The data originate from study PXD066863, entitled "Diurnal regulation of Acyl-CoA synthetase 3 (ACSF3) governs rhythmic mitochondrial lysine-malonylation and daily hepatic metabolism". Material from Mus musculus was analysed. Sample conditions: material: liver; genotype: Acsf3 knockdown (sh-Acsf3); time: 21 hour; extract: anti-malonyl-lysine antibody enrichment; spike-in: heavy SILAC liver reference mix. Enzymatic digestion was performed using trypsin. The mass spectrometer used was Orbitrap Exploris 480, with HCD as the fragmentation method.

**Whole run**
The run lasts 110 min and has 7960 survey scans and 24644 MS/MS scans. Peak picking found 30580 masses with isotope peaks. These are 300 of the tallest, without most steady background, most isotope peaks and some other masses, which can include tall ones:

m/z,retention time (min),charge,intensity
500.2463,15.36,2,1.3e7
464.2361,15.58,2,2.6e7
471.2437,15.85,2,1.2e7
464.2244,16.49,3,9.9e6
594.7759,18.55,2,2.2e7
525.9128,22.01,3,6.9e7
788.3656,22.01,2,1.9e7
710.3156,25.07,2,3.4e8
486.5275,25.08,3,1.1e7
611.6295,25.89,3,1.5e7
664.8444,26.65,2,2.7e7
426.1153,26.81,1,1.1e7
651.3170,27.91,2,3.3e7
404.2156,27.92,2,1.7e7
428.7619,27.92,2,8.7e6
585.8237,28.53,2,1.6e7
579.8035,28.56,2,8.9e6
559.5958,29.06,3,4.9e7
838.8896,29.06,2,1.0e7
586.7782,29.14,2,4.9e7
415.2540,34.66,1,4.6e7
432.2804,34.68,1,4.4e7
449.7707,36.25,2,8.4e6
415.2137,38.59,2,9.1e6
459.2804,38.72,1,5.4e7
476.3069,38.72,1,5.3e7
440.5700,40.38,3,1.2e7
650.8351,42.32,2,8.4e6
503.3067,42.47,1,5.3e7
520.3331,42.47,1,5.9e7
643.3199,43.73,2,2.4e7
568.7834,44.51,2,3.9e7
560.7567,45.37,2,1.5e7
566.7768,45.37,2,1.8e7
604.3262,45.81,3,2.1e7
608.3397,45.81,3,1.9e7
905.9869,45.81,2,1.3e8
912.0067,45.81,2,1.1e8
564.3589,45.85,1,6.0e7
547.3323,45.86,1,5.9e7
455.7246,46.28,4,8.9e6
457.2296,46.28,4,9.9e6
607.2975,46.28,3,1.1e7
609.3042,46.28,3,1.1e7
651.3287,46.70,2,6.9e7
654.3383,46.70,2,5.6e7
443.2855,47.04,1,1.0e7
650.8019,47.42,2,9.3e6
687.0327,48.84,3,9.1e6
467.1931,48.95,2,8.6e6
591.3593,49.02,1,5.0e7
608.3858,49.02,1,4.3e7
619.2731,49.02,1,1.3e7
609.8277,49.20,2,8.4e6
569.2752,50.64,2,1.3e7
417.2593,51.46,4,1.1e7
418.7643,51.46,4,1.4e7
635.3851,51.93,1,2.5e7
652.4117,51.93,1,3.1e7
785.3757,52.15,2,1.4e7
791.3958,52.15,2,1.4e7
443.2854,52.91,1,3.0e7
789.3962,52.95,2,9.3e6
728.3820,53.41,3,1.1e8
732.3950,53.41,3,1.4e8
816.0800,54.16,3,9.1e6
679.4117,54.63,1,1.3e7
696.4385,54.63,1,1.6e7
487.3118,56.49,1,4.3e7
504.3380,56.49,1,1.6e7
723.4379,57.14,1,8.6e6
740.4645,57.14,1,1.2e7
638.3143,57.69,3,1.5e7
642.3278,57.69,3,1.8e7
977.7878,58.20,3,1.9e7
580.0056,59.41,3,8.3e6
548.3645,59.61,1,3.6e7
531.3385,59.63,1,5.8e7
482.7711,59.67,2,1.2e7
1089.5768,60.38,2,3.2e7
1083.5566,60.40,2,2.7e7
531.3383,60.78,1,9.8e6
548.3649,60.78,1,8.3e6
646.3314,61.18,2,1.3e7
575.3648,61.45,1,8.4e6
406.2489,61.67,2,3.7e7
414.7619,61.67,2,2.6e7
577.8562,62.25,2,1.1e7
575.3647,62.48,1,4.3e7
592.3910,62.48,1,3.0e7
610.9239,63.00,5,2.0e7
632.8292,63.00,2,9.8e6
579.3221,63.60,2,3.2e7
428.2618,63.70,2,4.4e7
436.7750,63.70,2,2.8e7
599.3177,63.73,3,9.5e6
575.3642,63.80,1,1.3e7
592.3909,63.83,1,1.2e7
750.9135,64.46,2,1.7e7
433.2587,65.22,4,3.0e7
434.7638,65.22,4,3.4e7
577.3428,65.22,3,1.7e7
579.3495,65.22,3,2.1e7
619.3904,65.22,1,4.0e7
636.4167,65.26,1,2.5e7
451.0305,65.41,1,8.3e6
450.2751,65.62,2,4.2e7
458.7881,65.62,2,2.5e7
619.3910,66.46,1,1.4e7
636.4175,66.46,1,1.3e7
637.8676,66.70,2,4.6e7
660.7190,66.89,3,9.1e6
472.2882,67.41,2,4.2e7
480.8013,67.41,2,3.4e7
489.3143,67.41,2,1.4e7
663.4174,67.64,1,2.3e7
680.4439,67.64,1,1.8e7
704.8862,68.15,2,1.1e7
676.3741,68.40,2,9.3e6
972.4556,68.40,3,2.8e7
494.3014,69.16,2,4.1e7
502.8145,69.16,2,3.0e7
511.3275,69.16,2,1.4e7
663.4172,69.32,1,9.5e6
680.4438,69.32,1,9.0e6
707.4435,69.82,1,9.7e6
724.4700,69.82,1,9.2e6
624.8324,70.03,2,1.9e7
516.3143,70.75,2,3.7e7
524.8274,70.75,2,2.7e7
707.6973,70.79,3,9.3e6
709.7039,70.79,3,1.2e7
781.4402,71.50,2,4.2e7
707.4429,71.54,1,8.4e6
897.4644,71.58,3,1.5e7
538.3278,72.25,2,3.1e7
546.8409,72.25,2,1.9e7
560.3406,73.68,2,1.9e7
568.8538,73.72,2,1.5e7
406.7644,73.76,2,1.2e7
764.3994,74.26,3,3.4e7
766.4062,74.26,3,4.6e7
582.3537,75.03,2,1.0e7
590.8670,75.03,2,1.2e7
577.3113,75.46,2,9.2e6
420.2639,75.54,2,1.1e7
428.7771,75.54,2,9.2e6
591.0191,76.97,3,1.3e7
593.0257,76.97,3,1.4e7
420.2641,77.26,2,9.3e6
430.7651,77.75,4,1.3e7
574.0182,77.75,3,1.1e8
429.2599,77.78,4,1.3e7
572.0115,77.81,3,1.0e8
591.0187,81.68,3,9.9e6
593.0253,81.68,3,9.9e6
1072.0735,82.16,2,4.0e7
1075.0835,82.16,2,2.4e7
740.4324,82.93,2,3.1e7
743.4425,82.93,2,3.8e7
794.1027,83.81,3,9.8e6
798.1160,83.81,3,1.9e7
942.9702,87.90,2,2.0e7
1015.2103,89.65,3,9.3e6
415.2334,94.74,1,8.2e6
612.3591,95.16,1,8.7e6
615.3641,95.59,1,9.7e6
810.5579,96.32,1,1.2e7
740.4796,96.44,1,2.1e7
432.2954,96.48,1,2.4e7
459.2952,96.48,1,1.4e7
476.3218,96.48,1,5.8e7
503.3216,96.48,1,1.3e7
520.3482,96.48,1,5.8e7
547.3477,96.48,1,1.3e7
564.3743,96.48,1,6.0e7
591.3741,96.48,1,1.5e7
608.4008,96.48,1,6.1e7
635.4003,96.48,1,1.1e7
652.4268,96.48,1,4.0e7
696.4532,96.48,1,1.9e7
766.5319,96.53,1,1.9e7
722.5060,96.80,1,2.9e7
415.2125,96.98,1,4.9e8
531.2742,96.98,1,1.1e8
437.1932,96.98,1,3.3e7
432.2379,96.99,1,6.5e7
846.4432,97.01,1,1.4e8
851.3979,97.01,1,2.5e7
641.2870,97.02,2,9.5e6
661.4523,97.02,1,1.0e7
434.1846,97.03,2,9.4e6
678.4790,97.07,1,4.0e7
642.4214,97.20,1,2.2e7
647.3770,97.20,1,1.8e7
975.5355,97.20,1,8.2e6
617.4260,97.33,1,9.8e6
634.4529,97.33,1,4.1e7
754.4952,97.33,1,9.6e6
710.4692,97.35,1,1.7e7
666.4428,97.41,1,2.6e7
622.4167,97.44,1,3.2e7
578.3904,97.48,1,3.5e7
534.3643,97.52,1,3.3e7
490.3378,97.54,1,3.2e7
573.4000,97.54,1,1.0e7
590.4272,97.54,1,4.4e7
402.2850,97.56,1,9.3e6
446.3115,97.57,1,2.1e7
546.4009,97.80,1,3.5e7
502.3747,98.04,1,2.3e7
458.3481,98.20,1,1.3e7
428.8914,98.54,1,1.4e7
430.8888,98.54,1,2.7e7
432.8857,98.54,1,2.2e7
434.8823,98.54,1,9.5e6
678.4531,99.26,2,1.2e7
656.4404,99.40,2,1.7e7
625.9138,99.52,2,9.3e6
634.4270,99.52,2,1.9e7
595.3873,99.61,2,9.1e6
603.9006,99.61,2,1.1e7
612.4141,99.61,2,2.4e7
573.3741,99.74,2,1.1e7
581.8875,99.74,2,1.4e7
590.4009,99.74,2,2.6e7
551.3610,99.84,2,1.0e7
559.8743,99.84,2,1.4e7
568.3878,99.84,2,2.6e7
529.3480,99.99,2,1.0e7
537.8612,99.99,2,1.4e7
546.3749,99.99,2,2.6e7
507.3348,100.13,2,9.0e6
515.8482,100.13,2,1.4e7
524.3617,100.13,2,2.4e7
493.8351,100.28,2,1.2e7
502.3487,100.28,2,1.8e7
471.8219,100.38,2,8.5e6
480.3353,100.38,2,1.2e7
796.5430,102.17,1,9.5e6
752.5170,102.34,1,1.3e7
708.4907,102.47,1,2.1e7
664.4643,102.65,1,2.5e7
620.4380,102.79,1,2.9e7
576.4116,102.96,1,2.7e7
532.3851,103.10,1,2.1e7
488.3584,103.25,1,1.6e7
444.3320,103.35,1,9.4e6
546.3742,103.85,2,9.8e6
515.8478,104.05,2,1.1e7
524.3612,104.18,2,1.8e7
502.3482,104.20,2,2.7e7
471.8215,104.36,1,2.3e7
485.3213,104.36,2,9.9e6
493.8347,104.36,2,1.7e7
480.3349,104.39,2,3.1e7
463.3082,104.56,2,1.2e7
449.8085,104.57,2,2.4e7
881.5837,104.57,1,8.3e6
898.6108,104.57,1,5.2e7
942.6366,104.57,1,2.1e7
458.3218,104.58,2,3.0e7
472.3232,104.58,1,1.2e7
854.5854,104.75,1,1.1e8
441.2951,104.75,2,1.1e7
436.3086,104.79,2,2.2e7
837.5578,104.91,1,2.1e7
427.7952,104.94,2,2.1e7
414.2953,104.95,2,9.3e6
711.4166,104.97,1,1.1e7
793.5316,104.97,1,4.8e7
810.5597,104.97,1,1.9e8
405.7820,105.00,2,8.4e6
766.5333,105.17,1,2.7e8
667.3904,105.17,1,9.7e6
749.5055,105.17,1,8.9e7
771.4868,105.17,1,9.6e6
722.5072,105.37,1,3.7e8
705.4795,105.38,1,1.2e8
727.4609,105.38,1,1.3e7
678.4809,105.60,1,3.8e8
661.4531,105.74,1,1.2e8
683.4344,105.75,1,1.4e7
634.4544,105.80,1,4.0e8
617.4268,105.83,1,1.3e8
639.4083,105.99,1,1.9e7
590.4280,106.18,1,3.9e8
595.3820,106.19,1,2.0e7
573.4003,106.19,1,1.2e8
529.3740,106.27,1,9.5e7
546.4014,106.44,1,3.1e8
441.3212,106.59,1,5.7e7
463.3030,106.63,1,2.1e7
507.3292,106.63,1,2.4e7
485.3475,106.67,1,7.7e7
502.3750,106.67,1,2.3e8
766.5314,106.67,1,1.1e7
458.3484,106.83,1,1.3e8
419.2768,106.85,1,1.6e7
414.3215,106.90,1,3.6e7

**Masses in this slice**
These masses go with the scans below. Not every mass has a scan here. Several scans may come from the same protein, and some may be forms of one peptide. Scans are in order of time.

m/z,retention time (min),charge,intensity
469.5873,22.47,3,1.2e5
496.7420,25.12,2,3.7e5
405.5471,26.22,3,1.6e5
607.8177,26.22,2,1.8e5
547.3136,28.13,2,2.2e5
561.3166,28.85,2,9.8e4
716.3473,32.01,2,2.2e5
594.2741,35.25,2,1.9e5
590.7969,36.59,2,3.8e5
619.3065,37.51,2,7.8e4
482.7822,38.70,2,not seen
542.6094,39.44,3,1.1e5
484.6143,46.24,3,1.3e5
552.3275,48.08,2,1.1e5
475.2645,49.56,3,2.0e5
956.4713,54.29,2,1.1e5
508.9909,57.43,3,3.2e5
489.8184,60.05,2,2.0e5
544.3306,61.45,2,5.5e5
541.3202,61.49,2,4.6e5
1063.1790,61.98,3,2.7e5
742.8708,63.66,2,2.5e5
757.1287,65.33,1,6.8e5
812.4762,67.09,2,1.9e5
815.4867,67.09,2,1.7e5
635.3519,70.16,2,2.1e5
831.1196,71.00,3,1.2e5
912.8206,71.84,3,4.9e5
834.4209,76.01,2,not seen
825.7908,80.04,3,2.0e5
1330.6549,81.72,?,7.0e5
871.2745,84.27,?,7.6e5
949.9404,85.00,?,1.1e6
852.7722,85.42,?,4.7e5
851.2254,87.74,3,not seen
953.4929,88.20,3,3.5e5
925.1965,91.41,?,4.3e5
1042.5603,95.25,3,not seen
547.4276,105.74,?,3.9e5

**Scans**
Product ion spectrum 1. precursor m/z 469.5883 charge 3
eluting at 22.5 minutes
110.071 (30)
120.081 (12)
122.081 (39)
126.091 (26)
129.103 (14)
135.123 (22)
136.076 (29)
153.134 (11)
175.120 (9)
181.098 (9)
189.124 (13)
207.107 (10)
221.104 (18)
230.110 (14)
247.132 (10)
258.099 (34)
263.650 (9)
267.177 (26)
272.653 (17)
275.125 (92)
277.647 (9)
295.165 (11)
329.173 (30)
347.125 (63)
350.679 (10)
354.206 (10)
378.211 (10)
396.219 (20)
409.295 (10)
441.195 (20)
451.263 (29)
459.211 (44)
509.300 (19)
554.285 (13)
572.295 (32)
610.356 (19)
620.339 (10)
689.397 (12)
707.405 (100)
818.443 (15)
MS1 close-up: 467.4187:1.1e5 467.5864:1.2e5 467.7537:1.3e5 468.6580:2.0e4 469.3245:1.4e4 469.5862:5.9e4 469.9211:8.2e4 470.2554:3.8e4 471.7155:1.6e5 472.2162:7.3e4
Proposed sequence: HHPSIQPTLEGGK[+6.0201]
Estimated confidence: 99%
Protein: Electron transfer flavoprotein-ubiquinone oxidoreductase, mitochondrial (Etfdh, Q921G7)
Interpreted peaks: imm H 110.071, y1-H2O 135.123, y1 153.134, b4-H2O++ 221.104, b4++ 230.110, a2 247.132, y3 267.177, b2 275.125, b5-H2O++ 277.647, b6++ 350.679, y7++ 354.206, y4-H2O 378.211, y4 396.219, b4-H2O 441.195, b4 459.211, y5 509.300, b5-H2O 554.285, b5 572.295, y6 610.356, y7-H2O 689.397, y7 707.405, y8-NH3 818.443

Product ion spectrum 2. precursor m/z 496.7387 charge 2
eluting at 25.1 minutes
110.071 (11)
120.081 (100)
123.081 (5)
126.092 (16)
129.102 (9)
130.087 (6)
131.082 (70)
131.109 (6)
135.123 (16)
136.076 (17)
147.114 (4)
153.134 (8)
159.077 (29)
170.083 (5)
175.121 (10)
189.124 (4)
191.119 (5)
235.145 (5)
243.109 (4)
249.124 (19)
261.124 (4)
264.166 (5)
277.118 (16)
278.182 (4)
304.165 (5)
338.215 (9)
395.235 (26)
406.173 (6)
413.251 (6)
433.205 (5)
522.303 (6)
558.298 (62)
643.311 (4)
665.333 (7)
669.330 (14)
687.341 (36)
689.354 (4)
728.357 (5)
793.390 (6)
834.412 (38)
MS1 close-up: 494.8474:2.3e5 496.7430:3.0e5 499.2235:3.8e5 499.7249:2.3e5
Proposed sequence: SAFEYGGQK[+6.0201]
Estimated confidence: 90%
Protein: Delta-1-pyrroline-5-carboxylate dehydrogenase, mitochondrial (Aldh4a1, Q8CHT0)
Interpreted peaks: imm F 120.081, a2 131.082, y1-H2O 135.123, imm Y 136.076, y1 153.134, b2 159.077, int(GGQ) 243.109, int(FE-CO) 249.124, y2-NH3 264.166, int(FE) 277.118, y3 338.215, y4 395.235, int(YGGQ) 406.173, y5 558.298, y6-H2O 669.330, y6 687.341, y7 834.412

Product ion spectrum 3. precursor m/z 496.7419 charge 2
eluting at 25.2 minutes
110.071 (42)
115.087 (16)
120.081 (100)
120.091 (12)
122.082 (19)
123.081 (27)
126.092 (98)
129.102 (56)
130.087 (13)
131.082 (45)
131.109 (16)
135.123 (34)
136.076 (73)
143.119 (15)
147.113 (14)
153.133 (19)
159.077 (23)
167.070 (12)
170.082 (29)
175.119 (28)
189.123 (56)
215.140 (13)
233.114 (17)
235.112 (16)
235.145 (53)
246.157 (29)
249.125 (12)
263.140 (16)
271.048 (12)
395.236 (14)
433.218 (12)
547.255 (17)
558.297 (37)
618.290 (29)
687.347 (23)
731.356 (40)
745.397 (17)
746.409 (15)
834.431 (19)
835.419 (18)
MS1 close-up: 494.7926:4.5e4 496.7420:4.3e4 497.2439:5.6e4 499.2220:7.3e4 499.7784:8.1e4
The same precursor as scan 2 and at about the same time. Recurring here: that scan's b2, y1, y4, y5 and y6.
Proposed sequence: SAFEYGGQK[+6.0201]
Estimated confidence: 85%
Could also be: something else [15%]
Protein: Delta-1-pyrroline-5-carboxylate dehydrogenase, mitochondrial (Aldh4a1, Q8CHT0)
Interpreted peaks: imm F 120.081, a2 131.082, y1-H2O 135.123, imm Y 136.076, y1 153.133, b2 159.077, y4 395.236, y5 558.297, y6 687.347

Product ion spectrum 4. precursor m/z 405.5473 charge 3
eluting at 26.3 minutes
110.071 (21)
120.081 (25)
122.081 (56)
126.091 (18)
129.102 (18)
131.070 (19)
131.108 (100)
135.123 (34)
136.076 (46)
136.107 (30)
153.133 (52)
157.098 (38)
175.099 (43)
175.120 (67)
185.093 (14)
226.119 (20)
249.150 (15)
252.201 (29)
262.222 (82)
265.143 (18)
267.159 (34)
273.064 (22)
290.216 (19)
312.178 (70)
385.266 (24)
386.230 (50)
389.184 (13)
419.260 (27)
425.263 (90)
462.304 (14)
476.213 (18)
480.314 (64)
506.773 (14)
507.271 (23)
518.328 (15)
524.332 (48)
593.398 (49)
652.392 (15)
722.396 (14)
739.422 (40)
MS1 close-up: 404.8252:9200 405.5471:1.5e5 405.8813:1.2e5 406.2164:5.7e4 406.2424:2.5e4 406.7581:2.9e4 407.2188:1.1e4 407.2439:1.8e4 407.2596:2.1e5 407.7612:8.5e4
Proposed sequence: SPQYSQVIHR
Estimated confidence: 99%
Protein: Selenium-binding protein 2 (Selenbp2, Q63836) (or a close relative)
Interpreted peaks: imm H 110.071, imm Y 136.076, a2 157.098, y1 175.120, b2 185.093, y2 312.178, int(PQY) 389.184, y3 425.263, b4 476.213, y8-H2O++ 506.773, y4 524.332, y5 652.392, y6-NH3 722.396, y6 739.422

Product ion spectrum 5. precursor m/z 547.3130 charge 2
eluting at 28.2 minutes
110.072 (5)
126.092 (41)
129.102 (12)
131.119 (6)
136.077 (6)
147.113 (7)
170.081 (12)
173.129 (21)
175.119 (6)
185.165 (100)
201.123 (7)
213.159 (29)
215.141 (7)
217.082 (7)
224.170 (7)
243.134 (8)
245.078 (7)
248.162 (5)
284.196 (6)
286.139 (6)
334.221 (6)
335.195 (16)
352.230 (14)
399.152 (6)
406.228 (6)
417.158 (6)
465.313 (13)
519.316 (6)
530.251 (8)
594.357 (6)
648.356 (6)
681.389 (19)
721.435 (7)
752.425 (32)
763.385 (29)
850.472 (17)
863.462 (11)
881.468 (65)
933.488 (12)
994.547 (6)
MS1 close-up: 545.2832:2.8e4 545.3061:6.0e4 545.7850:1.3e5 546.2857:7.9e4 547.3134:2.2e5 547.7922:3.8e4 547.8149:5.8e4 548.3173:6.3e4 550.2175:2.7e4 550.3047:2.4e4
Proposed sequence: VIEASEIQAK[+6.0201]
Estimated confidence: 99%
Protein: Selenium-binding protein 2 (Selenbp2, Q63836) (or a close relative)
Interpreted peaks: a2 185.165, b2 213.159, int(IE-CO) 215.141, int(SE) 217.082, y2 224.170, int(IE) 243.134, y3-H2O 334.221, y3 352.230, y4 465.313, y5 594.357, y6 681.389, y7 752.425, y8-H2O 863.462, y8 881.468, y9 994.547

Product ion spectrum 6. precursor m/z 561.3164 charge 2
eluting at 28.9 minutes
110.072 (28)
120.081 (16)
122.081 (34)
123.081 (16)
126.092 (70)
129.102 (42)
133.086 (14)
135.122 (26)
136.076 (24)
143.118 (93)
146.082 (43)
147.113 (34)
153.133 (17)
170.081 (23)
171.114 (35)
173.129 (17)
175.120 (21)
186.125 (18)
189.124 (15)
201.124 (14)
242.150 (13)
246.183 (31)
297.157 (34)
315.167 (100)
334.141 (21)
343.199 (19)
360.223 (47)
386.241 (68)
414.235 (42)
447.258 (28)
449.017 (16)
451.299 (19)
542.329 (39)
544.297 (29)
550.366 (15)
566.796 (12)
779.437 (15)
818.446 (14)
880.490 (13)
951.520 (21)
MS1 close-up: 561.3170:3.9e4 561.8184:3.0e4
Proposed sequence: GIATNDVGIQK[+6.0201]
Estimated confidence: 99%
Protein: Electron transfer flavoprotein-ubiquinone oxidoreductase, mitochondrial (Etfdh, Q921G7)
Interpreted peaks: y1-H2O 135.122, a2 143.118, y1 153.133, b2 171.114, b3 242.150, b4 343.199, y4 451.299, y5 550.366, y7 779.437, y8 880.490, y9 951.520

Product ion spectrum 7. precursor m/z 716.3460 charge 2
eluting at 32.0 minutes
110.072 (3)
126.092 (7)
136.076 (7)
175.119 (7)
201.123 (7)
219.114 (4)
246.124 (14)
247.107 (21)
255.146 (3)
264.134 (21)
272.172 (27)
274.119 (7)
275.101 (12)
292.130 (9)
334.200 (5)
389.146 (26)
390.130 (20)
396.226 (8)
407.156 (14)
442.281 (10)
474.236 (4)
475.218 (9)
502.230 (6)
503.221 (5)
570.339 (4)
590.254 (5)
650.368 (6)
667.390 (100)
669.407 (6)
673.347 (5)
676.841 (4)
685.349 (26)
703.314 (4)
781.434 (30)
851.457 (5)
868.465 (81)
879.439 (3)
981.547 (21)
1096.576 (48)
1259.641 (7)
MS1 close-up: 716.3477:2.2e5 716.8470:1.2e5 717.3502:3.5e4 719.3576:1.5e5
Proposed sequence: QYDISNPQK[+86.0004]PR
Estimated confidence: 90%
Protein: Selenium-binding protein 2 (Selenbp2, Q63836) (or a close relative)
Interpreted peaks: imm Y 136.076, y1 175.119, y2-NH3 255.146, a2 264.134, y2 272.172, b2-H2O 274.119, b2-NH3 275.101, b2 292.130, b3-H2O 389.146, b3-NH3 390.130, b3 407.156, b4-H2O 502.230, b4-NH3 503.221, b5-NH3 590.254, b6-H2O 703.314

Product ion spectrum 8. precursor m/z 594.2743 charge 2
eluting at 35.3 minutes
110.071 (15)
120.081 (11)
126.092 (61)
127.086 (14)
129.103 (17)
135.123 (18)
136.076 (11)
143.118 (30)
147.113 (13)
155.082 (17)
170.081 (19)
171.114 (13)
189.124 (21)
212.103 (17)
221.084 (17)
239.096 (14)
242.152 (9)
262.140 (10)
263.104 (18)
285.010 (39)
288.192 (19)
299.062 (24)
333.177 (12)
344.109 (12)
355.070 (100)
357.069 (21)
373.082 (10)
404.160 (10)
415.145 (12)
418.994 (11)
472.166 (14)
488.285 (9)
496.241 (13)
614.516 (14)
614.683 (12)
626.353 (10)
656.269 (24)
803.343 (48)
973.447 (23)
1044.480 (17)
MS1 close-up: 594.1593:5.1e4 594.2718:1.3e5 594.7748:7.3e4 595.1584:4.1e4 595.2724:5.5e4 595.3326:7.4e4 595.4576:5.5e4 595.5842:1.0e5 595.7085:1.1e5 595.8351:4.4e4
Proposed sequence: VAK[+86.0004]FC[+57.0215]YADK
Estimated confidence: 99%
Protein: Delta-1-pyrroline-5-carboxylate dehydrogenase, mitochondrial (Aldh4a1, Q8CHT0)
Interpreted peaks: imm F 120.081, y1-H2O 129.103, imm Y 136.076, a2 143.118, y1 147.113, b2 171.114, y2 262.140, y3 333.177, y4 496.241, y5 656.269, y6 803.343

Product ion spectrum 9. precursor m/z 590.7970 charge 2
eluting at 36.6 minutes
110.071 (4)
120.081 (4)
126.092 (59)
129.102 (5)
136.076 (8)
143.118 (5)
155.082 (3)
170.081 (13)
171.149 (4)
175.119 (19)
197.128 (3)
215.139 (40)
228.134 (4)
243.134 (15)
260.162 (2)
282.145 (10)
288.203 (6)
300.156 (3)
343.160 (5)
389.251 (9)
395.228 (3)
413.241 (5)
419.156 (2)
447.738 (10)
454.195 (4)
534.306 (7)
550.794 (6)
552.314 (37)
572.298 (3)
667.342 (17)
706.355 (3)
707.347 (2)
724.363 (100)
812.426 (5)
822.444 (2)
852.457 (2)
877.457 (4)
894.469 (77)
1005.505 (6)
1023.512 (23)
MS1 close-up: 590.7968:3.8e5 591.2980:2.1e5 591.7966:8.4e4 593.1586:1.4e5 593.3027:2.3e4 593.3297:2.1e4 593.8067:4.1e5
Proposed sequence: LEK[+86.0004]GDYTIR
Estimated confidence: 99%
Protein: Tripeptidyl-peptidase 2 (Tpp2, Q64514)
Interpreted peaks: imm Y 136.076, y1 175.119, a2 215.139, b2 243.134, y2 288.203, y3 389.251, y4-H2O 534.306, y4 552.314, y5 667.342, y6-H2O 706.355, y6 724.363

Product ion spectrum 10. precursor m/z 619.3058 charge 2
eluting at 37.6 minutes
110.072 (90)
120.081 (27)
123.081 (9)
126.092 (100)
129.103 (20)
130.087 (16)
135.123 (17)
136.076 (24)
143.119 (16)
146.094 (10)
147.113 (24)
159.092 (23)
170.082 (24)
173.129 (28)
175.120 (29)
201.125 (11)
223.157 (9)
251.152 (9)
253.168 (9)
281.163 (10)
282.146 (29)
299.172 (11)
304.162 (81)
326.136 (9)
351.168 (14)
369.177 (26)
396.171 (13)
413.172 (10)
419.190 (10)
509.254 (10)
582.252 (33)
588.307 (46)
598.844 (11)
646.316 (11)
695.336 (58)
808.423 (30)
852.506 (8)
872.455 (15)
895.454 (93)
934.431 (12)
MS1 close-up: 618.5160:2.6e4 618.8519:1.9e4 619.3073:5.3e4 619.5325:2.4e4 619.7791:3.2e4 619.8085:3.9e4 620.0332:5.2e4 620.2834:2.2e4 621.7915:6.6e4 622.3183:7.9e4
Proposed sequence: QK[+86.0004]SILYDER
Estimated confidence: 99%
Protein: Proteasome subunit alpha type-2 (Psma2, P49722)
Interpreted peaks: imm Y 136.076, y1 175.120, y2 304.162, b2-NH3 326.136, b3-NH3 413.172, y3 419.190, y4 582.252, y5 695.336, y6 808.423, y7 895.454

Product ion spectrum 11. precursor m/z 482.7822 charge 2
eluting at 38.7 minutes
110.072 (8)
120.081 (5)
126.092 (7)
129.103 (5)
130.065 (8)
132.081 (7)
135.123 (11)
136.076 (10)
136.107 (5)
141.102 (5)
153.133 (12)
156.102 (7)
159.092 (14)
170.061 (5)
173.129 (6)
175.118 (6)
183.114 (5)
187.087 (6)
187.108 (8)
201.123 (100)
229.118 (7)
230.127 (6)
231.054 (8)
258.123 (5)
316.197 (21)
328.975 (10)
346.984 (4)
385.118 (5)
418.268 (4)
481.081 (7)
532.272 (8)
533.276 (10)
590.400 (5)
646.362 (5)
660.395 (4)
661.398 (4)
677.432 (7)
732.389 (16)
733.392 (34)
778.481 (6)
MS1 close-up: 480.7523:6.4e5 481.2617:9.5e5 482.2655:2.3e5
Proposed sequence: WTSPQVIK[+6.0201]
Estimated confidence: 90%
Protein: Delta-1-pyrroline-5-carboxylate dehydrogenase, mitochondrial (Aldh4a1, Q8CHT0)
Interpreted peaks: y1-H2O 135.123, y1-NH3 136.107, y1 153.133, imm W 159.092, y5 590.400, y6-NH3 660.395, y6 677.432, y7 778.481

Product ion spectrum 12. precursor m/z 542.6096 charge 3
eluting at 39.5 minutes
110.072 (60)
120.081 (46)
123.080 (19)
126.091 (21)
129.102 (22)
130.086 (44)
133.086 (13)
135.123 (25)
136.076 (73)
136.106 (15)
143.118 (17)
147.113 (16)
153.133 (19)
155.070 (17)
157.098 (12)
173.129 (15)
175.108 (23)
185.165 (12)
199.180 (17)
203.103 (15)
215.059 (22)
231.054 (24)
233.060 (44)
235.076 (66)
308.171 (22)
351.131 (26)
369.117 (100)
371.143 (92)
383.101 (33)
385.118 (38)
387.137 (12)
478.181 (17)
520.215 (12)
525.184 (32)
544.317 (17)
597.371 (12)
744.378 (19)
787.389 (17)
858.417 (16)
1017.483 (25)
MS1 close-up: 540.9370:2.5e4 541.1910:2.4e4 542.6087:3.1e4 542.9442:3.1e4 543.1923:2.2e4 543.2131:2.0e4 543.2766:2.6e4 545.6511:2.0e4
Proposed sequence: TTGLHVTEYEDNLK[+6.0201]
Estimated confidence: 70%
Could also be: something else [30%]
Protein: Electron transfer flavoprotein-ubiquinone oxidoreductase, mitochondrial (Etfdh, Q921G7), if the peptide is right
Interpreted peaks: imm H 110.072, y1-H2O 135.123, imm Y 136.076, y1-NH3 136.106, y1 153.133, a2 175.108, b2 203.103, int(GLH) 308.171, y6 787.389, y8 1017.483

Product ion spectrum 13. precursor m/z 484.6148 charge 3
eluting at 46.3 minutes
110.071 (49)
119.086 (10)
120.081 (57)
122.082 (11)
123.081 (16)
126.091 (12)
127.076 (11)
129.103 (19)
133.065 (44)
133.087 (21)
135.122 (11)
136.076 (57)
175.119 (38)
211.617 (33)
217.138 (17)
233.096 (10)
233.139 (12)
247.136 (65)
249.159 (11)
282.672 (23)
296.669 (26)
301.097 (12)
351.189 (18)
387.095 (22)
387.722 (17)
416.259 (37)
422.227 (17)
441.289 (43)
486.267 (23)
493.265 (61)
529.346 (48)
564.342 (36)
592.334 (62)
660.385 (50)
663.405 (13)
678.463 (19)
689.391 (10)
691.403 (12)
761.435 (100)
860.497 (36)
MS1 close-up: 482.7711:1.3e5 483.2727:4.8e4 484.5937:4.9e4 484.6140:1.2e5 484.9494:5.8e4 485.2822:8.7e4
Proposed sequence: RGHAAVVTMLLQR
Estimated confidence: 99%
Protein: 60 kDa lysophospholipase (Aspg, A0JNU3)
Interpreted peaks: imm H 110.071, y1 175.119, b4++ 211.617, int(TM) 233.096, b5++ 247.136, b6++ 296.669, b3 351.189, b8-H2O++ 387.722, y3 416.259, b4 422.227, b5 493.265, y4 529.346, a6 564.342, b6 592.334, y5 660.385, a7 663.405, b7 691.403, y6 761.435, y7 860.497

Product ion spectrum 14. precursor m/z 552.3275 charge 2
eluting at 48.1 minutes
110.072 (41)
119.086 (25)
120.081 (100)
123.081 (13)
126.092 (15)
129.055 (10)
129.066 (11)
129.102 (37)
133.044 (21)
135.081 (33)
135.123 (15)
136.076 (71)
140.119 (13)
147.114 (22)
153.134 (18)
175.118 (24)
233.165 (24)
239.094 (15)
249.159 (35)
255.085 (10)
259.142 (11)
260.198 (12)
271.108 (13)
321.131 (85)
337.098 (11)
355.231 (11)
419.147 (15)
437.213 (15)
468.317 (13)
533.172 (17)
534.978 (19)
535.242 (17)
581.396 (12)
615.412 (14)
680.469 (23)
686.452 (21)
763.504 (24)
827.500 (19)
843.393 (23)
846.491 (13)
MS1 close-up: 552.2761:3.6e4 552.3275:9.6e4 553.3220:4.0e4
Proposed sequence: LYM[+15.9949]VLITTK[+6.0201]
Estimated confidence: 95%
Protein: Coatomer subunit delta (Arcn1, Q5XJY5)
Interpreted peaks: y1-H2O 135.123, imm Y 136.076, y1 153.134, a2 249.159, b2-H2O 259.142, y3 355.231, y4 468.317, y5 581.396, y6 680.469, y7-CH4SO 763.504, y7 827.500

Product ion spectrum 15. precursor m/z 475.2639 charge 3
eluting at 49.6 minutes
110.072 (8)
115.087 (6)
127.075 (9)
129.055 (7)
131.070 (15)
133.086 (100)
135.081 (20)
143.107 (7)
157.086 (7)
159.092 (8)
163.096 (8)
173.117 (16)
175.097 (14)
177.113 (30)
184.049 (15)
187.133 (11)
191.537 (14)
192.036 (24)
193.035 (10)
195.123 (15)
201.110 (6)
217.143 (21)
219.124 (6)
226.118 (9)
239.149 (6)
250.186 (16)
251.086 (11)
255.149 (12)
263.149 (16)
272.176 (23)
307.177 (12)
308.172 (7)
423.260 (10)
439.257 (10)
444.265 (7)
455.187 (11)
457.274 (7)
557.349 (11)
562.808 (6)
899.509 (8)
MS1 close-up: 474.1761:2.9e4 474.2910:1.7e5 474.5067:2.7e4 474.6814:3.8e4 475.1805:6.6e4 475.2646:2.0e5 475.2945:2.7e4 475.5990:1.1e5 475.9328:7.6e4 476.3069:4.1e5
Proposed sequence: WLPQNDLLGHPK[+6.0201]
Estimated confidence: 40%
Could also be: WIPQNDLLGHPK[+6.0201] [40%]; something else [20%]
These differ only by I and L, which have the same mass.
Protein: UDP-glucuronosyltransferase 2B17 (Ugt2b17, P17717) (or a close relative), if the peptide is right
Interpreted peaks (best match): imm H 110.072, imm W 159.092, y2 250.186, a2 272.176, y4 444.265, y5 557.349, y10++ 562.808, y8 899.509

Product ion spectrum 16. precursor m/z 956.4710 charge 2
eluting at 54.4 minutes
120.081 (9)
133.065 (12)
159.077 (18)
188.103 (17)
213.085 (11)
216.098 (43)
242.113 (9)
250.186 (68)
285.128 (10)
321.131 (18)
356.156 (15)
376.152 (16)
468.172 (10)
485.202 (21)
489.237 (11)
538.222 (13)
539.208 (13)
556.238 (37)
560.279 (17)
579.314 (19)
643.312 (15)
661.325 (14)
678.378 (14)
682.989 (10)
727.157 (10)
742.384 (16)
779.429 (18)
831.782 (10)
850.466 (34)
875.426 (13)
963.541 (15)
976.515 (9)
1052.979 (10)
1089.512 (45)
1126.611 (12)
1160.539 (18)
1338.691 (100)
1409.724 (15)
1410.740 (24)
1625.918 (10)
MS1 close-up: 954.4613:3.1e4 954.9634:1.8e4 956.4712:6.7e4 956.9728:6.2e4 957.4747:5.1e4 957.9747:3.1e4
Proposed sequence: NTGTEAPDYLATVDVDPK[+6.0201]
Estimated confidence: 99%
Protein: Selenium-binding protein 2 (Selenbp2, Q63836) (or a close relative)
Interpreted peaks: int(TG) 159.077, a2 188.103, int(PD) 213.085, b2 216.098, y2 250.186, b4-H2O 356.156, int(PDY) 376.152, b5-H2O 485.202, int(PDYL) 489.237, b6-H2O 556.238, y5 579.314, y12-NH3++ 661.325, y6 678.378, y7 779.429, y8 850.466, y9 963.541, y10 1126.611, y12 1338.691, y13 1409.724

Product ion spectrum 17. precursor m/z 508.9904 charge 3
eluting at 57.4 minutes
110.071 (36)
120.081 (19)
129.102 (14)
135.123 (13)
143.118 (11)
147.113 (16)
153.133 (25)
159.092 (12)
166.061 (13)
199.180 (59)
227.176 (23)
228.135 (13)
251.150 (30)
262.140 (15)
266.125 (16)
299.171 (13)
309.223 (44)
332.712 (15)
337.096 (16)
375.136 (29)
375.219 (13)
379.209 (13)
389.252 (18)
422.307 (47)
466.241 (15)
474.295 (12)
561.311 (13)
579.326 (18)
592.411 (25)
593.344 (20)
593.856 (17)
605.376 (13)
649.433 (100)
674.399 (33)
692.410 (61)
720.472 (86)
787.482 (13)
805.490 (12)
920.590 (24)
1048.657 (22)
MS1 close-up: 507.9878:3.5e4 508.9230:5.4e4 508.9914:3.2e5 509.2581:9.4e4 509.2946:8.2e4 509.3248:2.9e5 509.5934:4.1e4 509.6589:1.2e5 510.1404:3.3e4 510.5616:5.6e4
Proposed sequence: LLIHQSLAGGIIGVK[+6.0201]
Estimated confidence: 99%
Protein: Heterogeneous nuclear ribonucleoprotein K (Hnrnpk, P61979)
Interpreted peaks: imm H 110.071, y1-H2O 135.123, y1 153.133, a2 199.180, b2 227.176, int(GGI) 228.135, int(IH) 251.150, int(HQ) 266.125, int(LAGG) 299.171, y3 309.223, int(IHQ) 379.209, y4 422.307, int(IHQS) 466.241, y6 592.411, b5 605.376, y7 649.433, b6-H2O 674.399, b6 692.410, y8 720.472, b7-H2O 787.482, b7 805.490, y10 920.590, y11 1048.657

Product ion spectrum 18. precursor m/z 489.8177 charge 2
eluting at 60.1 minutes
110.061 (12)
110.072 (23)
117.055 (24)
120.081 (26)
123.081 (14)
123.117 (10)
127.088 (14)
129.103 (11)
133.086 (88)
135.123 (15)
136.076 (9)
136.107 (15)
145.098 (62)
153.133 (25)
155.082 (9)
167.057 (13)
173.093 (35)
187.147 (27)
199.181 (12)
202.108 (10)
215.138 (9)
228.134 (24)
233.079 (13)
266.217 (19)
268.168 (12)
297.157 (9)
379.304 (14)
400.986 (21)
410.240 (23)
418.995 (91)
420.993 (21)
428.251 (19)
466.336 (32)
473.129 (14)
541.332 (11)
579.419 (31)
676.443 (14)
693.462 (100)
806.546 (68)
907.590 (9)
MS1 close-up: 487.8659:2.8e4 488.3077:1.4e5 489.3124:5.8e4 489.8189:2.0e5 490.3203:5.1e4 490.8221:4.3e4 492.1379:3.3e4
Proposed sequence: ATLNLSLLK[+6.0201]
Estimated confidence: 99%
Protein: Thiosulfate sulfurtransferase (Tst, P52196)
Interpreted peaks: y1-H2O 135.123, y1-NH3 136.107, a2 145.098, y1 153.133, b2-H2O 155.082, b2 173.093, int(TL) 215.138, int(LN) 228.134, y2 266.217, b3-H2O 268.168, y3 379.304, int(LNLS) 428.251, y4 466.336, y5 579.419, y6-NH3 676.443, y6 693.462, y7 806.546, y8 907.590

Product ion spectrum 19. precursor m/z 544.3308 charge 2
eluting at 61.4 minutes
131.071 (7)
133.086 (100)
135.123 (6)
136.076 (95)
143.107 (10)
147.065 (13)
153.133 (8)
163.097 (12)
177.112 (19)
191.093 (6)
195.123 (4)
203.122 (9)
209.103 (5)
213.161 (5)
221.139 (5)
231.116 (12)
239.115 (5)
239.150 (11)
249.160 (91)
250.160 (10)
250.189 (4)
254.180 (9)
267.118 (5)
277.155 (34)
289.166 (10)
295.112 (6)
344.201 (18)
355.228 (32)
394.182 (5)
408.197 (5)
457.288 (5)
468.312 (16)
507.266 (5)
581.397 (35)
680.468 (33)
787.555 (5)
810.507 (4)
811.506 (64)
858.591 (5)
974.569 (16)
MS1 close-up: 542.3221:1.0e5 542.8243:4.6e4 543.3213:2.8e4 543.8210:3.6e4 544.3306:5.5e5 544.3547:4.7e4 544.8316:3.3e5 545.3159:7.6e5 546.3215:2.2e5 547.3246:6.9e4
Against scan 14, the neutral mass is about 15.99 Da lighter. Shared peaks include scan 14's y1, y3, y4, y5 and y6. Shifted by that mass: that scan's y7 to 811.506.
Proposed sequence: LYMVLITTK[+6.0201]
Estimated confidence: 99%
Protein: Coatomer subunit delta (Arcn1, Q5XJY5)
Interpreted peaks: y1-H2O 135.123, imm Y 136.076, y1 153.133, int(MV-CO) 203.122, int(VL) 213.161, int(MV) 231.116, a2 249.160, y2 254.180, int(YM-CO) 267.118, b2 277.155, int(YM) 295.112, int(MVL) 344.201, y3 355.228, int(YMV) 394.182, b3 408.197, int(MVLI) 457.288, y4 468.312, b4 507.266, y5 581.397, y6 680.468, y7 811.506, y8 974.569

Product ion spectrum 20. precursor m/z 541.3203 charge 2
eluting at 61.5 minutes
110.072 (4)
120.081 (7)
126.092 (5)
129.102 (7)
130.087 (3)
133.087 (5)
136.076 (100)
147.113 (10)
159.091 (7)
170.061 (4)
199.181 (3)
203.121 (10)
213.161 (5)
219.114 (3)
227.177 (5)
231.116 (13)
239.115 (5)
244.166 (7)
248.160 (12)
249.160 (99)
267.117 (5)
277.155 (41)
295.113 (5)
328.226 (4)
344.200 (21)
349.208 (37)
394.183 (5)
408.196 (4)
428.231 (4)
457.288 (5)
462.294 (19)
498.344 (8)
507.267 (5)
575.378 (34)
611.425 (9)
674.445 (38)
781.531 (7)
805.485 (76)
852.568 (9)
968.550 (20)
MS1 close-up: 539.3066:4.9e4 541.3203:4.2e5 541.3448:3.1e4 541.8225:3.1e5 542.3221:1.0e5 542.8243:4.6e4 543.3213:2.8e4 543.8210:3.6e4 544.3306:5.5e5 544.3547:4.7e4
Compared with scan 19, this peptide measures about 6.02 Da lighter. Recurring here: scan 19's b2, b3 and b4. Moved by the same mass: scan 19's y1 to 147.113, y2 to 248.160, y3 to 349.208, y4 to 462.294, y5 to 575.378.
Proposed sequence: LYMVLITTK
Estimated confidence: 99%
Protein: Coatomer subunit delta (Arcn1, Q5XJY5)
Interpreted peaks: y1-H2O 129.102, y1-NH3 130.087, imm Y 136.076, y1 147.113, int(LI-CO) 199.181, int(MV-CO) 203.121, int(VL) 213.161, int(LI) 227.177, int(MV) 231.116, y2 248.160, a2 249.160, int(YM-CO) 267.117, b2 277.155, int(YM) 295.113, int(LIT) 328.226, int(MVL) 344.200, y3 349.208, b3 408.196, int(MVLI) 457.288, y4 462.294, b4 507.267, y5 575.378, y6 674.445, y7 805.485, y8 968.550

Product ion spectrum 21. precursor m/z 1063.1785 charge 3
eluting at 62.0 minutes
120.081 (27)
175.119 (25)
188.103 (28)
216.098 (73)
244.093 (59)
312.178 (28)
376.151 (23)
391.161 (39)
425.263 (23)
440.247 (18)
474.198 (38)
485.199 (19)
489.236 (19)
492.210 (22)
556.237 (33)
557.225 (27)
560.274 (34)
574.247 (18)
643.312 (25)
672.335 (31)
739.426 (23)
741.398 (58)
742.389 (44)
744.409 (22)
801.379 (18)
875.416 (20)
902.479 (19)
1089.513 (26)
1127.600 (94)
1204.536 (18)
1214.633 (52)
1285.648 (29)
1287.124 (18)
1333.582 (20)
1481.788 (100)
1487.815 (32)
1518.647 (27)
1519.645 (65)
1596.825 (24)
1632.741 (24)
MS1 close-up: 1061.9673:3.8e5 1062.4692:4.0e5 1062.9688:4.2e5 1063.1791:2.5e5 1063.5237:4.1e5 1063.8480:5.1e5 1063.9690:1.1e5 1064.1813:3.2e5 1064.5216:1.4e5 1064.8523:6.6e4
Against scan 4, this peptide measures about 1972.89 Da heavier. Recurring here: that scan's y1, y2, y3 and y6.
Proposed sequence: NTGTEAPDYLATVDVDPK[+86.0004]SPQYSQVIHR
Estimated confidence: 90%
Protein: Selenium-binding protein 2 (Selenbp2, Q63836) (or a close relative)
Interpreted peaks: y1 175.119, a2 188.103, b2 216.098, y2 312.178, int(PDY) 376.151, y3 425.263, b5-H2O 485.199, int(PDYL) 489.236, b6-H2O 556.237, b6-NH3 557.225, int(PDYLA) 560.274, b6 574.247, y6 739.426, y7 902.479, y9 1127.600, y10 1214.633

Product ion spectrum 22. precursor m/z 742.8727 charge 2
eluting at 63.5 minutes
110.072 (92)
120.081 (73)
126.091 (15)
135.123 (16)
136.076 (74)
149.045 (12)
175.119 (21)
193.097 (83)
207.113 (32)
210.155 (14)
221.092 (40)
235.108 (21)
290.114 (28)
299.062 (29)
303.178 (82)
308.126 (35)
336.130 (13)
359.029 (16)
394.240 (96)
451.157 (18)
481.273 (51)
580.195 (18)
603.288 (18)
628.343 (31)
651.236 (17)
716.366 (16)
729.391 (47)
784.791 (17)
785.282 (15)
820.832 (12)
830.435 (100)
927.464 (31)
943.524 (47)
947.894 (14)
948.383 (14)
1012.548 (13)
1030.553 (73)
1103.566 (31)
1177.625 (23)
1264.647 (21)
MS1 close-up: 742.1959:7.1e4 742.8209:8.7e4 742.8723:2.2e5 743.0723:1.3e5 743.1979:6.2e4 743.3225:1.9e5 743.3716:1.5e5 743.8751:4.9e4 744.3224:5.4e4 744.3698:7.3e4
Proposed sequence: GYSFSLTTFSPSGK[+6.0201]
Estimated confidence: 99%
Protein: Proteasome subunit alpha type-2 (Psma2, P49722)
Interpreted peaks: imm F 120.081, y1-H2O 135.123, imm Y 136.076, a2 193.097, int(SF-CO) 207.113, y2 210.155, b2 221.092, int(SF) 235.108, b3-H2O 290.114, b3 308.126, y4 394.240, y5 481.273, y6 628.343, y7 729.391, y8 830.435, y9 943.524, y10-H2O 1012.548, y10 1030.553, y11 1177.625, y12 1264.647

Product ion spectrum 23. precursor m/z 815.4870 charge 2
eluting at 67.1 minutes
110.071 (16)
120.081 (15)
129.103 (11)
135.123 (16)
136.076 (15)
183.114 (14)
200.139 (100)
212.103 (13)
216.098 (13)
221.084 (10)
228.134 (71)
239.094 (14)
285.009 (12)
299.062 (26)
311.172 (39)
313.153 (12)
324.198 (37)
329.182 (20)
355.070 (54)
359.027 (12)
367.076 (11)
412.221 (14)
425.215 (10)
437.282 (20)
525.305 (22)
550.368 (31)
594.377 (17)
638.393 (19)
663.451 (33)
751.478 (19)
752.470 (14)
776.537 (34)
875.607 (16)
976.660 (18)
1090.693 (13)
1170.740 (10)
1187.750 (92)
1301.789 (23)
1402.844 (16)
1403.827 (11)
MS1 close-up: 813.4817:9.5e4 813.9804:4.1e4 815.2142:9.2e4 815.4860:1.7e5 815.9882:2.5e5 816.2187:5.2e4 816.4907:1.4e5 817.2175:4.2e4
Proposed sequence: NLTNPNTVIILIGNK[+6.0201]
Estimated confidence: 99%
Protein: Ras-related protein Rab-14 (Rab14, Q91V41)
Interpreted peaks: y1-H2O 135.123, a2 200.139, int(NP) 212.103, int(TN) 216.098, b2 228.134, b3-H2O 311.172, int(TNP) 313.153, y3 324.198, b3 329.182, int(PNTV) 412.221, b4-H2O 425.215, y4 437.282, int(PNTVI) 525.305, y5 550.368, y11++ 594.377, y6 663.451, y7 776.537, y8 875.607, y9 976.660, y10 1090.693, y11 1187.750, y12 1301.789, y13 1402.844

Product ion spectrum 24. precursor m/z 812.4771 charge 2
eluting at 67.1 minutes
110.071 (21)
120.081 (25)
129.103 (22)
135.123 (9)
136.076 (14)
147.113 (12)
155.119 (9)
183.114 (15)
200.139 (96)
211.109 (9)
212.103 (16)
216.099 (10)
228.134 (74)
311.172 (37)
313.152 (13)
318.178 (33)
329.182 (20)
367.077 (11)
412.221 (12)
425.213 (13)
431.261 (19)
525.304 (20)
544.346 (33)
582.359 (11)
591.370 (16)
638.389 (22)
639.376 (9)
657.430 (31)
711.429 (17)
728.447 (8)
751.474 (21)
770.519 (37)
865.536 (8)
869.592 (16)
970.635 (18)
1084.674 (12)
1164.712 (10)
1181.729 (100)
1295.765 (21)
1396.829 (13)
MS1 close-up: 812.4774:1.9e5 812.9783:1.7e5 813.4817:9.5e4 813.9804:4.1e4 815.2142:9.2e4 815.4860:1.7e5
Relative to scan 23, this peptide measures about 6.02 Da lighter. Shared peaks include that scan's b2 and b3. Shifted by that mass: scan 23's y3 to 318.178, y4 to 431.261, y5 to 544.346, y6 to 657.430, y7 to 770.519.
Proposed sequence: NLTNPNTVIILIGNK
Estimated confidence: 99%
Protein: Ras-related protein Rab-14 (Rab14, Q91V41)
Interpreted peaks: y1-H2O 129.103, y1 147.113, a2 200.139, b2-NH3 211.109, int(NP) 212.103, int(TN) 216.099, b2 228.134, b3-H2O 311.172, int(TNP) 313.152, y3 318.178, b3 329.182, int(PNTV) 412.221, b4-H2O 425.213, y4 431.261, int(PNTVI) 525.304, y5 544.346, y11-H2O++ 582.359, y11++ 591.370, int(PNTVII) 638.389, y6 657.430, y7 770.519, y8 869.592, y9 970.635, y10 1084.674, y11-NH3 1164.712, y11 1181.729, y12 1295.765, y13 1396.829

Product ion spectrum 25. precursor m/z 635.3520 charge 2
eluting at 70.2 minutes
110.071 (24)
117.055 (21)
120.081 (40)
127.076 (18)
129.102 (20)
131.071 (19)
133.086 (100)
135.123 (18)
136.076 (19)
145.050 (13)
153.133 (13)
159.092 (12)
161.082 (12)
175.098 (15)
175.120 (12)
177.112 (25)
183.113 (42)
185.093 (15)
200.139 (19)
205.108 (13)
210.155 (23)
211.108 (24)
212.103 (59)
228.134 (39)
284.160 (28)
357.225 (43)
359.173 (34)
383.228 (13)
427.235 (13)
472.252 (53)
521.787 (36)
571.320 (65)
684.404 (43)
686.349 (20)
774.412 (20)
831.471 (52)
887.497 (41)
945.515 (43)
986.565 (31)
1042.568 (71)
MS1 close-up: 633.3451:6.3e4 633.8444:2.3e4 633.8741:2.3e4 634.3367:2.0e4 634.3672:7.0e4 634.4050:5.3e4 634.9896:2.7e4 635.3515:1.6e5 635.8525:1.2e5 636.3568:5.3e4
Proposed sequence: LNPNFLVDFGK[+6.0201]
Estimated confidence: 99%
Protein: Selenium-binding protein 2 (Selenbp2, Q63836) (or a close relative)
Interpreted peaks: imm F 120.081, y1-H2O 135.123, y1 153.133, a2 200.139, y2 210.155, b2-NH3 211.108, int(NP) 212.103, b2 228.134, y3 357.225, int(PNF) 359.173, y4 472.252, y9++ 521.787, y5 571.320, y6 684.404, int(PNFLVD) 686.349, y7 831.471, y8 945.515, y9 1042.568

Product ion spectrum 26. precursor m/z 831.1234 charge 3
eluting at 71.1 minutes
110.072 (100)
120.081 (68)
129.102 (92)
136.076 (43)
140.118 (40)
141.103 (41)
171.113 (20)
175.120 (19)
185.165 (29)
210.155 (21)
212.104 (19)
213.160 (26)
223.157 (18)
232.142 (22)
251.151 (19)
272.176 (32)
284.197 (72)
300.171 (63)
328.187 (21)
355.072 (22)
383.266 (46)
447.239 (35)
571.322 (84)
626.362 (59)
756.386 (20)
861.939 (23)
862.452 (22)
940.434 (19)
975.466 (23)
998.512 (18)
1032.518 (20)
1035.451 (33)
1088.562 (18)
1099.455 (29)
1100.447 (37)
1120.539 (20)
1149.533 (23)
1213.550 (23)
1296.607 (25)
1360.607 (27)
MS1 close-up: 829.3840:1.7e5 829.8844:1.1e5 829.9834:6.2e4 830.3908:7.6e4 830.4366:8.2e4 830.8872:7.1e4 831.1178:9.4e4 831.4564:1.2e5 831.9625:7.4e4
Proposed sequence: GLIVIVSSPGGLQHM[+15.9949]FNVPYGVGK[+6.0201]
Estimated confidence: 90%
Protein: Dehydrogenase/reductase SDR family member 1 (Dhrs1, Q99L04)
Interpreted peaks: imm H 110.072, imm F 120.081, imm Y 136.076, b2 171.113, y2 210.155, int(PGG) 212.104, b3 284.197, b4 383.266, y6 626.362, y13++ 756.386, y16++ 861.939, y19++ 998.512

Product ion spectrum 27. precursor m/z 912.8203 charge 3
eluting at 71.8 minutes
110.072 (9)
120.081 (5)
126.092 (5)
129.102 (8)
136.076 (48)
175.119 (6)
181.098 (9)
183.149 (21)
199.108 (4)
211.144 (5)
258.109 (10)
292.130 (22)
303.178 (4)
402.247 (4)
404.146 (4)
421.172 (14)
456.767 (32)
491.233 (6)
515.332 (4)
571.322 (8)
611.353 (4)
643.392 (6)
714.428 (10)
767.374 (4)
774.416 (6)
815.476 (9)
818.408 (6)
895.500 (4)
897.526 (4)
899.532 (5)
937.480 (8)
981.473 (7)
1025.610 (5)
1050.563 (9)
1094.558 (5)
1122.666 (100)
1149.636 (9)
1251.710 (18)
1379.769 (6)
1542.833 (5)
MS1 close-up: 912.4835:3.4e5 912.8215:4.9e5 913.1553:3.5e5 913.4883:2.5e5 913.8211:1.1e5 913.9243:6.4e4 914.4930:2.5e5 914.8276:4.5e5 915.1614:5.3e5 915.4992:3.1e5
Proposed sequence: K[+86.0004]LAQQYYLVYQEPIPTAQLVQR via the M+1 peak
Estimated confidence: 90%
Protein: Proteasome subunit alpha type-2 (Psma2, P49722)
Interpreted peaks: imm Y 136.076, y1 175.119, int(PT-H2O) 181.098, int(PI-CO) 183.149, int(PT) 199.108, int(PI) 211.144, int(QE) 258.109, int(QY) 292.130, y2 303.178, y3 402.247, int(YQE) 421.172, y8++ 456.767, b7++ 491.233, y4 515.332, y5 643.392, y6 714.428, y7 815.476, b6 818.408, y8-NH3 895.500, b7 981.473, y9 1025.610, b8 1094.558, y10 1122.666, y11 1251.710, y12 1379.769, y13 1542.833

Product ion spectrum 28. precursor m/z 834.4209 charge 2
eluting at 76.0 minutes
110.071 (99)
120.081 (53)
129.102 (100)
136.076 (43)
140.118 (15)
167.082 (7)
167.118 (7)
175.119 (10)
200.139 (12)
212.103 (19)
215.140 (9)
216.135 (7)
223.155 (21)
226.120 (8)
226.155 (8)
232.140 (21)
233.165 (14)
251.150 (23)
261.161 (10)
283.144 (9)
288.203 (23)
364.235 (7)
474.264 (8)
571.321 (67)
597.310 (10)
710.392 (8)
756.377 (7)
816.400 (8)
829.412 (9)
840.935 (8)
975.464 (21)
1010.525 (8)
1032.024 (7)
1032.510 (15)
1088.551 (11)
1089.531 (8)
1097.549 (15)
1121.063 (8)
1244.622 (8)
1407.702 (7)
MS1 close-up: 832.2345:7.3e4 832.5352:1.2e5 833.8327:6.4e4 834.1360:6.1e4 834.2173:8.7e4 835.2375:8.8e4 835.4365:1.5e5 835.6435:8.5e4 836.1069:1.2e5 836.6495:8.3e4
Proposed sequence: FLYFSNWLHGDIR
Estimated confidence: 99%
Protein: Selenium-binding protein 2 (Selenbp2, Q63836) (or a close relative)
Interpreted peaks: imm H 110.071, imm F 120.081, imm Y 136.076, y1 175.119, int(LH-CO) 223.155, a2 233.165, int(LH) 251.150, b2 261.161, y2 288.203, y5 597.310, y6 710.392, y8 1010.525, y9 1097.549, y10 1244.622, y11 1407.702

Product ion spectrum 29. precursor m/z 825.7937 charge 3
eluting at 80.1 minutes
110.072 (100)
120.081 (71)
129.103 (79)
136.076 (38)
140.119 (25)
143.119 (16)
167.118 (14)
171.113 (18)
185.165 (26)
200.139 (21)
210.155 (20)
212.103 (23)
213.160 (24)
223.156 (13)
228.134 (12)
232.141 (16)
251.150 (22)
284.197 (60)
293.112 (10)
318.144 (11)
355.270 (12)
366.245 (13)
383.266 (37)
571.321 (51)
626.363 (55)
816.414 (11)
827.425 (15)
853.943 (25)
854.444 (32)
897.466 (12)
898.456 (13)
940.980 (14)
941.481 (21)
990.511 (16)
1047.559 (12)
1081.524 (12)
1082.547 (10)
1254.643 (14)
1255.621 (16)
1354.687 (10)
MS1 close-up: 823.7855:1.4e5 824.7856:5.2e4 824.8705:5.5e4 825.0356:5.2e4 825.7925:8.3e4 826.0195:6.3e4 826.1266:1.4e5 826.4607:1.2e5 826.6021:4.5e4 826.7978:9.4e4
Compared with scan 26, this peptide measures about 15.99 Da lighter. The peaks in common include scan 26's b2, b3, b4, y2 and y6. Moved by the same mass, divided by the ion's charge: scan 26's y16++ to 853.943, y19++ to 990.511.
Proposed sequence: GLIVIVSSPGGLQHMFNVPYGVGK[+6.0201]
Estimated confidence: 90%
Protein: Dehydrogenase/reductase SDR family member 1 (Dhrs1, Q99L04)
Interpreted peaks: imm H 110.072, imm F 120.081, imm Y 136.076, a2 143.119, b2 171.113, int(IV-CO) 185.165, y2 210.155, int(PGG) 212.103, int(IV) 213.160, int(GGL) 228.134, b3 284.197, int(PYG) 318.144, a4 355.270, y4 366.245, b4 383.266, y6 626.363, y16++ 853.943, y16++ 13C 854.444, y17++ 897.466, y18++ 940.980, y18++ 13C 941.481, y19++ 990.511, y11 1254.643

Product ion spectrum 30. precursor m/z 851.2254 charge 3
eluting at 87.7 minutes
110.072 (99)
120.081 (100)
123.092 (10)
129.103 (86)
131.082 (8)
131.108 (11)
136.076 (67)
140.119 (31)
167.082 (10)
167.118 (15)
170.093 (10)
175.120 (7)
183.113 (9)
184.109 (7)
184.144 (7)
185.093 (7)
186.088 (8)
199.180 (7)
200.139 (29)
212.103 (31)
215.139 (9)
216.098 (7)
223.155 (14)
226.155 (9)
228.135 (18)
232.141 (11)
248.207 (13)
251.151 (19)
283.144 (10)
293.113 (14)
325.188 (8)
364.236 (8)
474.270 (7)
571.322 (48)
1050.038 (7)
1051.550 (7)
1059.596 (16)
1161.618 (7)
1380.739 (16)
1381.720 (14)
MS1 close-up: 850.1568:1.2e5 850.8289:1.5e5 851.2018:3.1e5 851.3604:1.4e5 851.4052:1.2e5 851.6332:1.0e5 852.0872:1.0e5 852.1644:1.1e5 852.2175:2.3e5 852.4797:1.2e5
Proposed sequence: not identified

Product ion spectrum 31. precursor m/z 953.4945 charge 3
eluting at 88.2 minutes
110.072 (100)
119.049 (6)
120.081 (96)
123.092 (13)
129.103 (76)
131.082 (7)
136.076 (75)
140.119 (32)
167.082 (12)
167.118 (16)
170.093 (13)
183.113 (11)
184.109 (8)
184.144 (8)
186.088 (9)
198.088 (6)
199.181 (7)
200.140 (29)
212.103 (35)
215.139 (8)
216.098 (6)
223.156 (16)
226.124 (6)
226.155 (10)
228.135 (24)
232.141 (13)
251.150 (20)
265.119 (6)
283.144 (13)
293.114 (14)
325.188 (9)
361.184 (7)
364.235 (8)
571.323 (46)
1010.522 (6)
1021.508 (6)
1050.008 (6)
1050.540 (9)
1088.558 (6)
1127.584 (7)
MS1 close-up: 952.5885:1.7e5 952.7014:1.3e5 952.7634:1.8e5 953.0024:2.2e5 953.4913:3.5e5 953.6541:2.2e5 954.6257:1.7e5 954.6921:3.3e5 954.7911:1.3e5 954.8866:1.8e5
Proposed sequence: unknown

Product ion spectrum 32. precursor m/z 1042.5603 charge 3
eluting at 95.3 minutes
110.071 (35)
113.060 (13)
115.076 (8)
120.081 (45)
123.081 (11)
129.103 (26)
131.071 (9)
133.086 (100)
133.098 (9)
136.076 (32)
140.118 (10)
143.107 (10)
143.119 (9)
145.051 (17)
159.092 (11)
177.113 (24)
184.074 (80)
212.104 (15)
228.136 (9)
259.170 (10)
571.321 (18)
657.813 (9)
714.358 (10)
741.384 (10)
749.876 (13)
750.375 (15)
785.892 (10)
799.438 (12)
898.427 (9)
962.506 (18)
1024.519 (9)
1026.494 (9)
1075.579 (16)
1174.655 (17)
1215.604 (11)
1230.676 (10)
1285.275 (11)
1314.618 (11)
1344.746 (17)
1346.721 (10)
Proposed sequence: GTWNGPWVSTEVLAAVIGIVIYYLAFSAK
Estimated confidence: 90%
Protein: Translocon-associated protein subunit delta (Ssr4, Q62186)
Interpreted peaks: imm F 120.081, y1-H2O 129.103, imm Y 136.076, imm W 159.092, y7 799.438, b8 898.427, y8 962.506, y9 1075.579, y10 1174.655, b12 1314.618, y12 1344.746

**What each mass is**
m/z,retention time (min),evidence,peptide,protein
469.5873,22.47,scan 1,HHPSIQPTLEGGK[+6.0201],Etfdh
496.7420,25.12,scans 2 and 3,SAFEYGGQK[+6.0201],Aldh4a1
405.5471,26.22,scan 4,SPQYSQVIHR,Selenbp2 (or a close relative)
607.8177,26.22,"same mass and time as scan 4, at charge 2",SPQYSQVIHR,Selenbp2 (or a close relative)
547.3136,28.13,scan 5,VIEASEIQAK[+6.0201],Selenbp2 (or a close relative)
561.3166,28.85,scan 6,GIATNDVGIQK[+6.0201],Etfdh
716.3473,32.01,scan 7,QYDISNPQK[+86.0004]PR,Selenbp2 (or a close relative)
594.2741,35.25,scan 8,VAK[+86.0004]FC[+57.0215]YADK,Aldh4a1
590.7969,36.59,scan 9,LEK[+86.0004]GDYTIR,Tpp2
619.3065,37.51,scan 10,QK[+86.0004]SILYDER,Psma2
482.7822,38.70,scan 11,WTSPQVIK[+6.0201],Aldh4a1
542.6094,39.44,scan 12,TTGLHVTEYEDNLK[+6.0201] (uncertain),"Etfdh, if the peptide is right"
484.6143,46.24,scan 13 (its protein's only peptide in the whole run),RGHAAVVTMLLQR,Aspg (rests on one peptide)
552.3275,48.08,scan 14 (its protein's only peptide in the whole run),LYM[+15.9949]VLITTK[+6.0201],Arcn1 (rests on one peptide)
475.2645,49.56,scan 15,WLPQNDLLGHPK[+6.0201] (only a guess),"Ugt2b17 (or a close relative), if the peptide is right"
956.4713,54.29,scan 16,NTGTEAPDYLATVDVDPK[+6.0201],Selenbp2 (or a close relative)
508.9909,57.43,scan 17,LLIHQSLAGGIIGVK[+6.0201],Hnrnpk
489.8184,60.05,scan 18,ATLNLSLLK[+6.0201],Tst
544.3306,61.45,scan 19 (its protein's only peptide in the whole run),LYMVLITTK[+6.0201],Arcn1 (rests on one peptide)
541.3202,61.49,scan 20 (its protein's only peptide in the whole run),LYMVLITTK,Arcn1 (rests on one peptide)
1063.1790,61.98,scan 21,NTGTEAPDYLATVDVDPK[+86.0004]SPQYSQVIHR,Selenbp2 (or a close relative)
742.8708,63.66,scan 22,GYSFSLTTFSPSGK[+6.0201],Psma2
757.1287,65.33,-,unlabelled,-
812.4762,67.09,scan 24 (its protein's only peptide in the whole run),NLTNPNTVIILIGNK,Rab14 (rests on one peptide)
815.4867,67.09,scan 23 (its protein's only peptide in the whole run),NLTNPNTVIILIGNK[+6.0201],Rab14 (rests on one peptide)
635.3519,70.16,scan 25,LNPNFLVDFGK[+6.0201],Selenbp2 (or a close relative)
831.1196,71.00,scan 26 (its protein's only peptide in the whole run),GLIVIVSSPGGLQHM[+15.9949]FNVPYGVGK[+6.0201],Dhrs1 (rests on one peptide)
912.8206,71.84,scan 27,K[+86.0004]LAQQYYLVYQEPIPTAQLVQR via the M+1 peak,Psma2
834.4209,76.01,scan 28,FLYFSNWLHGDIR,Selenbp2 (or a close relative)
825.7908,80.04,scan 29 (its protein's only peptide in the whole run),GLIVIVSSPGGLQHMFNVPYGVGK[+6.0201],Dhrs1 (rests on one peptide)
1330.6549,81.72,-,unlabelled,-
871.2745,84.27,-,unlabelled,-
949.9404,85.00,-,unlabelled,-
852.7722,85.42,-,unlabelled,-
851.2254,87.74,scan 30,unlabelled,-
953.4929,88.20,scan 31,unlabelled,-
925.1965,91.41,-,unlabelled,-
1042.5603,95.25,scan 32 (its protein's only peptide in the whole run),GTWNGPWVSTEVLAAVIGIVIYYLAFSAK,Ssr4 (rests on one peptide)
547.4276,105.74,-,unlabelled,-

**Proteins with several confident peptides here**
- Scans 1 and 6: 2 peptides of Electron transfer flavoprotein-ubiquinone oxidoreductase, mitochondrial (Etfdh, Q921G7). These scans cover residues 212-222 and 344-356 of its 616 residues. Scan 12 may belong here too.
- Scans 2, 3, 8 and 11: 3 peptides of Delta-1-pyrroline-5-carboxylate dehydrogenase, mitochondrial (Aldh4a1, Q8CHT0). These scans cover residues 90-98, 338-346 and 540-547 of its 562 residues.
- Scans 4, 5, 7, 16, 21, 25 and 28: 7 peptides of Selenium-binding protein 2 (Selenbp2, Q63836). These scans cover residues 35-62, 121-130, 321-344 and 438-448 of its 472 residues. Each could also come from a close relative.
- Scans 10, 22 and 27: 3 peptides of Proteasome subunit alpha type-2 (Psma2, P49722). These scans cover residues 5-18, 52-60 and 92-113 of its 234 residues.